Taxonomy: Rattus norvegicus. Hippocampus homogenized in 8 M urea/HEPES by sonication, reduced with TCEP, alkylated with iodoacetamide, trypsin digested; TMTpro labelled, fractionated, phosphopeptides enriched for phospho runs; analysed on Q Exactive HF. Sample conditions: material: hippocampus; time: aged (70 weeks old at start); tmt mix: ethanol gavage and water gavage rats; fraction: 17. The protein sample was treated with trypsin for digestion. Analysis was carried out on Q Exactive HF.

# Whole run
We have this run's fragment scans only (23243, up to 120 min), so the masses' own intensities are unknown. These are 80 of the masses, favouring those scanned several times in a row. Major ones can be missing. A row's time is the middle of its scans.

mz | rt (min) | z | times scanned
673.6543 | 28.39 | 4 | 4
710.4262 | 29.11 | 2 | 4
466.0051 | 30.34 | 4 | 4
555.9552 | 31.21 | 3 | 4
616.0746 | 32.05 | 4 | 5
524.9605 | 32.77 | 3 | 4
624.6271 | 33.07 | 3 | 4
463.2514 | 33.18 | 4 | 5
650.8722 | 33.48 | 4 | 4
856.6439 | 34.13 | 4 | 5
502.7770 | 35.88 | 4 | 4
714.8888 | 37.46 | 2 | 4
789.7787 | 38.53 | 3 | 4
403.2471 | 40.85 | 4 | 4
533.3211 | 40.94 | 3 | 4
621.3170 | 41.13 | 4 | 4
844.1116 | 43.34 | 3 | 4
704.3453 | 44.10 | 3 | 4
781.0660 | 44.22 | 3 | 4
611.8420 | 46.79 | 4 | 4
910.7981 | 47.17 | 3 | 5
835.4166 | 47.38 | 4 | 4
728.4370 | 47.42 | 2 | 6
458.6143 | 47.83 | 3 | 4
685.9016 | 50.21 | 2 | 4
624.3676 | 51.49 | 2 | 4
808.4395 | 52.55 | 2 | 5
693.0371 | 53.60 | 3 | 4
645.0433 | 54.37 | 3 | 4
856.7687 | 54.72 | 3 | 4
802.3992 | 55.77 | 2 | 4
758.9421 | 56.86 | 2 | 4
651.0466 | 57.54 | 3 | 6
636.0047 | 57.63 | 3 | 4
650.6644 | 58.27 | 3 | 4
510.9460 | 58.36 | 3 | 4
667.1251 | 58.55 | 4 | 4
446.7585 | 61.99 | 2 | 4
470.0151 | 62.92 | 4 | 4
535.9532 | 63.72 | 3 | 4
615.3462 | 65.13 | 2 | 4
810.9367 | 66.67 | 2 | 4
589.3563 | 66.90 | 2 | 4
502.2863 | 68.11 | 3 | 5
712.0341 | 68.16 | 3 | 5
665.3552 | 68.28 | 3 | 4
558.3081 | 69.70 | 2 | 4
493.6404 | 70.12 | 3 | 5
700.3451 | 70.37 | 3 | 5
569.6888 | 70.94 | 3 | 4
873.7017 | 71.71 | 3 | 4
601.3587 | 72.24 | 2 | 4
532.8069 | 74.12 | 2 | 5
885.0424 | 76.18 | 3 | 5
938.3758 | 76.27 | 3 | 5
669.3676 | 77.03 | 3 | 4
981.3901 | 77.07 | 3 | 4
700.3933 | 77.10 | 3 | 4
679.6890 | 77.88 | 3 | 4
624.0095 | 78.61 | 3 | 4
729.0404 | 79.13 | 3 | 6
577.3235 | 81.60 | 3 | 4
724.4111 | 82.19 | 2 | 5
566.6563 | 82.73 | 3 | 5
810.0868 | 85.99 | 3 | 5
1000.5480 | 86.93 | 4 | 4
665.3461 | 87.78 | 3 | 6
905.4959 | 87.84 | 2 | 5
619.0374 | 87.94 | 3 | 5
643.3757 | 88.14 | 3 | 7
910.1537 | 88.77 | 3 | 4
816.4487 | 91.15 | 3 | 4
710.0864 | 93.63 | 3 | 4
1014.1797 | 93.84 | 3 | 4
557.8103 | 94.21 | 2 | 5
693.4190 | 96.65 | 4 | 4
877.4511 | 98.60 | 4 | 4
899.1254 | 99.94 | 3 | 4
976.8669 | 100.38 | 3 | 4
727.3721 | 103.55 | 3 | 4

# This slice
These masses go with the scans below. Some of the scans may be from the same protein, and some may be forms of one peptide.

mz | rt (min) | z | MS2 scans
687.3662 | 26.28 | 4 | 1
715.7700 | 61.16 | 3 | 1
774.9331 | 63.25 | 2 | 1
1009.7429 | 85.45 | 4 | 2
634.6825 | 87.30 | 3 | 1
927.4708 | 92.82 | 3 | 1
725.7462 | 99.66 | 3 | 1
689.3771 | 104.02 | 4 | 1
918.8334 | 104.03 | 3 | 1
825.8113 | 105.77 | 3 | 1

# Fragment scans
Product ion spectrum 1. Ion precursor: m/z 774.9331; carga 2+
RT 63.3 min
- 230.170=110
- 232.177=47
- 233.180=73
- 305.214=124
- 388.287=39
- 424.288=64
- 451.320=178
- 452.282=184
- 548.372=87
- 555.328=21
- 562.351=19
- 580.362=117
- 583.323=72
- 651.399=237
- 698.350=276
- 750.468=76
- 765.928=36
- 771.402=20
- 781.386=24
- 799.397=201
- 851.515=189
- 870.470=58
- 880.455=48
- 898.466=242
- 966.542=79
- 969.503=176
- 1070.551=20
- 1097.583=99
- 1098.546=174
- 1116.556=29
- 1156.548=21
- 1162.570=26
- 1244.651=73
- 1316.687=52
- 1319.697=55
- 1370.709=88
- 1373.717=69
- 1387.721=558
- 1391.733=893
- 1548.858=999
Top hit: [+304.2071]-FMDTVAEK[+304.2071] [0.99]
Peak annotations:
ion	m/z
intact tag	305.21
a1	424.29
y1	451.32
b1	452.28
a2	555.33
y2-H2O	562.35
y2	580.36
b2	583.32
y3	651.40
b3	698.35
y4	750.47
p-H2O^2+	765.93
a4	771.40
b4-H2O	781.39
b4	799.40
y5	851.52
a5	870.47
b5-H2O	880.46
b5	898.47
y6	966.54
b6	969.50
a7	1070.55
y7	1097.58
b7	1098.55
p	1548.86

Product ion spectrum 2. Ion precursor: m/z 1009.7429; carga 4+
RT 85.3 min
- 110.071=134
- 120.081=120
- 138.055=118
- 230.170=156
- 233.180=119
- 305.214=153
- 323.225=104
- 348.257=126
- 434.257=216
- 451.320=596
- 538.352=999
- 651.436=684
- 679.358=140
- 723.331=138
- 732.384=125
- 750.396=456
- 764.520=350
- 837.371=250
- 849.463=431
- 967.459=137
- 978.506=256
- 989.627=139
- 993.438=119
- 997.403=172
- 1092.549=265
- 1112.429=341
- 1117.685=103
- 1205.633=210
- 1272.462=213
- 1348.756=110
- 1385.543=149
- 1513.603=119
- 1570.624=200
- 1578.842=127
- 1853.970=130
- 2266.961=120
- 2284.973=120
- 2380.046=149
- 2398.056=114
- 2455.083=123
Top hit: [+304.2071]-EC[+57.0215]ENC[+57.0215]DC[+57.0215]LQGFQLTHSLGGGTGSGMGTLLISK[+304.2071] [0.90]
Peak annotations:
ion	m/z
imm H	110.07
imm F	120.08
intact tag	305.21
b1	434.26
y1	451.32
y2	538.35
y3	651.44
b3	723.33
y4	764.52
b4	837.37
b5	997.40
b6	1112.43
b7	1272.46
b8	1385.54
b9	1513.60
b10	1570.62
b16-NH3	2266.96
b17-NH3	2380.05

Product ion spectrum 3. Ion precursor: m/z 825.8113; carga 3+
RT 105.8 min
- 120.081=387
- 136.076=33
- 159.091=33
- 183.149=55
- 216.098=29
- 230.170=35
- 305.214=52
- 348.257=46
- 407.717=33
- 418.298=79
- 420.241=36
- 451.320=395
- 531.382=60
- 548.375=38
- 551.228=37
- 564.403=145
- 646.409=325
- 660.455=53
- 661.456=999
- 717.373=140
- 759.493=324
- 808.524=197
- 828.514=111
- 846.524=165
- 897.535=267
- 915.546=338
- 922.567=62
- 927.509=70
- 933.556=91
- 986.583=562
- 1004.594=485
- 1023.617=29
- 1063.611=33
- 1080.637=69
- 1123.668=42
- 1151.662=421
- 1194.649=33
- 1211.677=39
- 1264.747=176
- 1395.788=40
Top hit: [+304.2071]-ILDLSSAFLMGTNFPIK[+304.2071] [0.99]
Peak annotations:
ion	m/z
imm F	120.08
int(TN)	216.10
intact tag	305.21
b1	418.30
y1	451.32
b2	531.38
y2	564.40
b3	646.41
y3	661.46
b4	759.49
y4	808.52
b5-H2O	828.51
b5	846.52
b6-H2O	915.55
y5	922.57
b6	933.56
b7-H2O	986.58
b7	1004.59
y6	1023.62
y7-NH3	1063.61
y7	1080.64
a8	1123.67
b8	1151.66
y8-NH3	1194.65
y8	1211.68
b9	1264.75
b10	1395.79

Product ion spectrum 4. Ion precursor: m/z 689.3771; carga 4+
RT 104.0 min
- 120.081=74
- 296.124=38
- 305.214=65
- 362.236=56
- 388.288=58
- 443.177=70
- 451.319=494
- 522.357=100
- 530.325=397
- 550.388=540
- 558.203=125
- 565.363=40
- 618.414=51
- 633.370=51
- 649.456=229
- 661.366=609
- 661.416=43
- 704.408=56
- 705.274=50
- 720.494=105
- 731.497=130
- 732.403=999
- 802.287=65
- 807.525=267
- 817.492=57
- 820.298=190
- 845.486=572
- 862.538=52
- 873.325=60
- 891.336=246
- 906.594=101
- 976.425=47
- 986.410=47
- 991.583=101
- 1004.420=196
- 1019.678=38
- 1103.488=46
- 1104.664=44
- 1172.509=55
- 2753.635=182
Top hit: [+304.2071]-GPAMALPSEEDFDALVSAVVK[+304.2071] [0.99]
Peak annotations:
ion	m/z
imm F	120.08
intact tag	305.21
b1	362.24
int(PSEE)	443.18
y1	451.32
b3	530.33
y2	550.39
int(PSEED)	558.20
a4	633.37
y3	649.46
b4	661.37
a5	704.41
int(PSEEDF)	705.27
y4	720.49
b5	732.40
y5	807.53
a6	817.49
b6	845.49
y6	906.59
y7	1019.68

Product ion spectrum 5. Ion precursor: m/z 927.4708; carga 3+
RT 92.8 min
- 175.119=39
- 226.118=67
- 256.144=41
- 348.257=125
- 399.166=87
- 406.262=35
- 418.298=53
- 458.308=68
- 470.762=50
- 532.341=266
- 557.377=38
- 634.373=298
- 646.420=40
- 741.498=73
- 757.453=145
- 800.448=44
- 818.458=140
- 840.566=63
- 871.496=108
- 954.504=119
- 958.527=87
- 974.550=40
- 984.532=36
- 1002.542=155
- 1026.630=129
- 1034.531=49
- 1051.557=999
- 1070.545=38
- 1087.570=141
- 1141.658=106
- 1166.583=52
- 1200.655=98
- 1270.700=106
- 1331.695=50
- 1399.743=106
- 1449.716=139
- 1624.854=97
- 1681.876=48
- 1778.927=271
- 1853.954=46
Top hit: [+304.2071]-LNPQNSELMPWDPPYYSGVIR [0.99]
Peak annotations:
ion	m/z
y1	175.12
int(PQ)	226.12
int(PWD)	399.17
b1	418.30
b2	532.34
b4	757.45
b5	871.50
y8	954.50
b6	958.53
y9-NH3	1034.53
y9	1051.56
b7-NH3	1070.55
b7	1087.57
y10	1166.58
b8	1200.66
b9	1331.70
y12	1449.72

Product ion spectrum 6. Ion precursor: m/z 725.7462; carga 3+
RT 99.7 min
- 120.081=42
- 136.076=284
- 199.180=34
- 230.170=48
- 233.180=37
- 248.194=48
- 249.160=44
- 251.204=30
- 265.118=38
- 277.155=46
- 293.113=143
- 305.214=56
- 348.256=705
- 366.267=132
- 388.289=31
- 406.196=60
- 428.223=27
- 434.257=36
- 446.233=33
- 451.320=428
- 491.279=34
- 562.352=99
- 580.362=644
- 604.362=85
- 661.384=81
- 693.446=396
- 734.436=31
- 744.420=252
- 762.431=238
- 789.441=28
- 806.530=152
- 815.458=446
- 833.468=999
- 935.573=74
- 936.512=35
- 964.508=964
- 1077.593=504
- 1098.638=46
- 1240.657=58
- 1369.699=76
Top hit: [+304.2071]-EGLGTAMLYELIEK[+304.2071] [0.99]
Peak annotations:
ion	m/z
imm Y	136.08
int(LY-CO)	249.16
int(YE-CO)	265.12
int(LY)	277.16
int(YE)	293.11
intact tag	305.21
int(LYE)	406.20
b1	434.26
y1	451.32
b2	491.28
y2-H2O	562.35
y2	580.36
b3	604.36
b4	661.38
y3	693.45
a5	734.44
b5-H2O	744.42
b5	762.43
y4	806.53
b6-H2O	815.46
b6	833.47
y5	935.57
a7	936.51
b7	964.51
b8	1077.59
y6	1098.64
b9	1240.66
b10	1369.70

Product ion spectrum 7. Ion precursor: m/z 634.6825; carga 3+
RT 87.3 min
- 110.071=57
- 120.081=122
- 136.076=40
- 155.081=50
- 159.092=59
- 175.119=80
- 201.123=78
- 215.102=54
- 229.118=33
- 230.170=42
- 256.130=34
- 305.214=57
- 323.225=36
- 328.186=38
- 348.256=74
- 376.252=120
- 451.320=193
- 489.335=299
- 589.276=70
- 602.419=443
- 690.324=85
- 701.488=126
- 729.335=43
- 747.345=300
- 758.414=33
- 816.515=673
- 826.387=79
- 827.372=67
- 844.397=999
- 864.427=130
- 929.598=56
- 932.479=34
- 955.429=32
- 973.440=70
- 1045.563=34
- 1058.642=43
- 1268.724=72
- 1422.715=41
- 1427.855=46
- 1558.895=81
Top hit: [+304.2071]-AILVDLEPGTMDS[-18.0106]VR [0.45]; or [+304.2071]-AILVDLEPGTMD[-18.0106]SVR [0.35]; or [+304.2071]-AILVDLEPGT[-18.0106]MDSVR [0.05]
Positional isomers that this scan does not fully resolve.
Peak annotations (top candidate):
ion	m/z
int(PG)	155.08
y1	175.12
int(DL-CO)	201.12
int(VD)	215.10
int(DL)	229.12
int(PGT)	256.13
intact tag	305.21
int(LVD)	328.19
a1	348.26
b1	376.25
b2	489.34
y5	589.28
b3	602.42
y6	690.32
b4	701.49
y7-H2O	729.34
y7	747.35
b5	816.52
y8-H2O	826.39
y8-NH3	827.37
y8	844.40
b6	929.60
y9-H2O	955.43
y9	973.44
b7	1058.64

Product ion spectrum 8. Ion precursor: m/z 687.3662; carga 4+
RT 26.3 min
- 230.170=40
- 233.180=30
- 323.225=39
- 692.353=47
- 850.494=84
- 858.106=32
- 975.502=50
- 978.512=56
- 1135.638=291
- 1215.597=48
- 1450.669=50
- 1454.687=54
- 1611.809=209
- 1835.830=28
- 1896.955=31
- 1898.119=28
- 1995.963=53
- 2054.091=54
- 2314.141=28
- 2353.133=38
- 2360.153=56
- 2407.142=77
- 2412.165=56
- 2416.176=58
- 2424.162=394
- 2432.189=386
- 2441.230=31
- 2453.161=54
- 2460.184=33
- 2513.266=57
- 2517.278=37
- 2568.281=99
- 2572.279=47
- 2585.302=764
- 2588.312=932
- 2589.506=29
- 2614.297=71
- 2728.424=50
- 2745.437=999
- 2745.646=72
Top hit: [+304.2071]-SAGGDENK[+304.2071]EN[+0.9840]ERPSAGSK[+304.2071] [0.55]
Peak annotations:
ion	m/z
b5	692.35
y6	850.49
y8	1135.64
b10	1611.81
b12	1896.96

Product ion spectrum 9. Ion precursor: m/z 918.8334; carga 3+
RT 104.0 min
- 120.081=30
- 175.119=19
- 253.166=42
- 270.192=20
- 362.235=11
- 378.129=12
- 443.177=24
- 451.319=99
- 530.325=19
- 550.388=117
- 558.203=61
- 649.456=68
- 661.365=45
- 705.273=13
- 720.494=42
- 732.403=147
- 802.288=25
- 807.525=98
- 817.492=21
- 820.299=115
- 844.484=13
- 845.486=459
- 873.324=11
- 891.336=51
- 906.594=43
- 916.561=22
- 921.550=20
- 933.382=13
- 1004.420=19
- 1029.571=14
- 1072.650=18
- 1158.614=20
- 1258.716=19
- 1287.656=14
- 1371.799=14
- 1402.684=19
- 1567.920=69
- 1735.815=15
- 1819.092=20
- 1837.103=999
Same neutral mass as scan 4, in a different charge state and at about the same time. Recurring here: scan 4's b5, b6, y1, y2, y3, y4, y5 and y6.
Top hit: [+304.2071]-GPAMALPSEEDFDALVSAVVK[+304.2071] [0.99]
Peak annotations:
ion	m/z
imm F	120.08
b1	362.24
int(DFD)	378.13
int(PSEE)	443.18
y1	451.32
b3	530.33
y2	550.39
int(PSEED)	558.20
y3	649.46
b4	661.37
int(PSEEDF)	705.27
y4	720.49
b5	732.40
y5	807.53
a6	817.49
b6	845.49
y6	906.59
b8	1029.57
b9	1158.61
b10	1287.66
b11	1402.68
b14	1735.82

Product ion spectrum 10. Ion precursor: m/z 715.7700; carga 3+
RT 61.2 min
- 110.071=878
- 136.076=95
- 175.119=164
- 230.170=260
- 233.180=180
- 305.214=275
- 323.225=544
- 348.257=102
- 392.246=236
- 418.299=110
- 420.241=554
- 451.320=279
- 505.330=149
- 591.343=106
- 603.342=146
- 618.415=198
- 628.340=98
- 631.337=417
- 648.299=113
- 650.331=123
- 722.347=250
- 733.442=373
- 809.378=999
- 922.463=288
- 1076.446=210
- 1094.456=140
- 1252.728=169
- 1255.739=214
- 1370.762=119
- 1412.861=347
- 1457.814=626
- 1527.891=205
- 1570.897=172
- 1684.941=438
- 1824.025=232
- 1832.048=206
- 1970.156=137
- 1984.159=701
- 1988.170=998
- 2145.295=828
Top hit: [+304.2071]-SLLN[+0.9840]SLEEAK[+304.2071]K[+304.2071] [0.70]
Peak annotations:
ion	m/z
intact tag	305.21
b1	392.25
y1	451.32
b2	505.33
b3	618.42
b4	733.44
y7	1412.86
y8	1527.89
p	2145.30

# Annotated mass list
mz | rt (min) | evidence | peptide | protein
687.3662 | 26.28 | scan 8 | [+304.2071]-SAGGDENK[+304.2071]EN[+0.9840]ERPSAGSK[+304.2071] (uncertain) | Srp68, if the peptide is right
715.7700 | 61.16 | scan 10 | [+304.2071]-SLLN[+0.9840]SLEEAK[+304.2071]K[+304.2071] (uncertain) | Clu, if the peptide is right
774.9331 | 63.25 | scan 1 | [+304.2071]-FMDTVAEK[+304.2071] | Clu
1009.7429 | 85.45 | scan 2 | [+304.2071]-EC[+57.0215]ENC[+57.0215]DC[+57.0215]LQGFQLTHSLGGGTGSGMGTLLISK[+304.2071] | Tubb3
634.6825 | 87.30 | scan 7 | [+304.2071]-AILVDLEPGTMDS[-18.0106]VR (site uncertain) | Tubb5 (or a close relative)
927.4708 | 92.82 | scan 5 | [+304.2071]-LNPQNSELMPWDPPYYSGVIR | Mipep
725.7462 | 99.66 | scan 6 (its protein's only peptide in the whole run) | [+304.2071]-EGLGTAMLYELIEK[+304.2071] | Rnf25 (rests on one peptide)
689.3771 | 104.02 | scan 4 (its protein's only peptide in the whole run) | [+304.2071]-GPAMALPSEEDFDALVSAVVK[+304.2071] | Ighmbp2 (rests on one peptide)
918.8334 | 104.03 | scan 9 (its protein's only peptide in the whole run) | [+304.2071]-GPAMALPSEEDFDALVSAVVK[+304.2071] | Ighmbp2 (rests on one peptide)
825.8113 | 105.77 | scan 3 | [+304.2071]-ILDLSSAFLMGTNFPIK[+304.2071] | Mipep

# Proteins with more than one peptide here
- Scans 3 and 5: 2 peptides of Mitochondrial intermediate peptidase (Mipep, Q01992). These scans cover residues 210-226 and 343-363 of its 710 residues.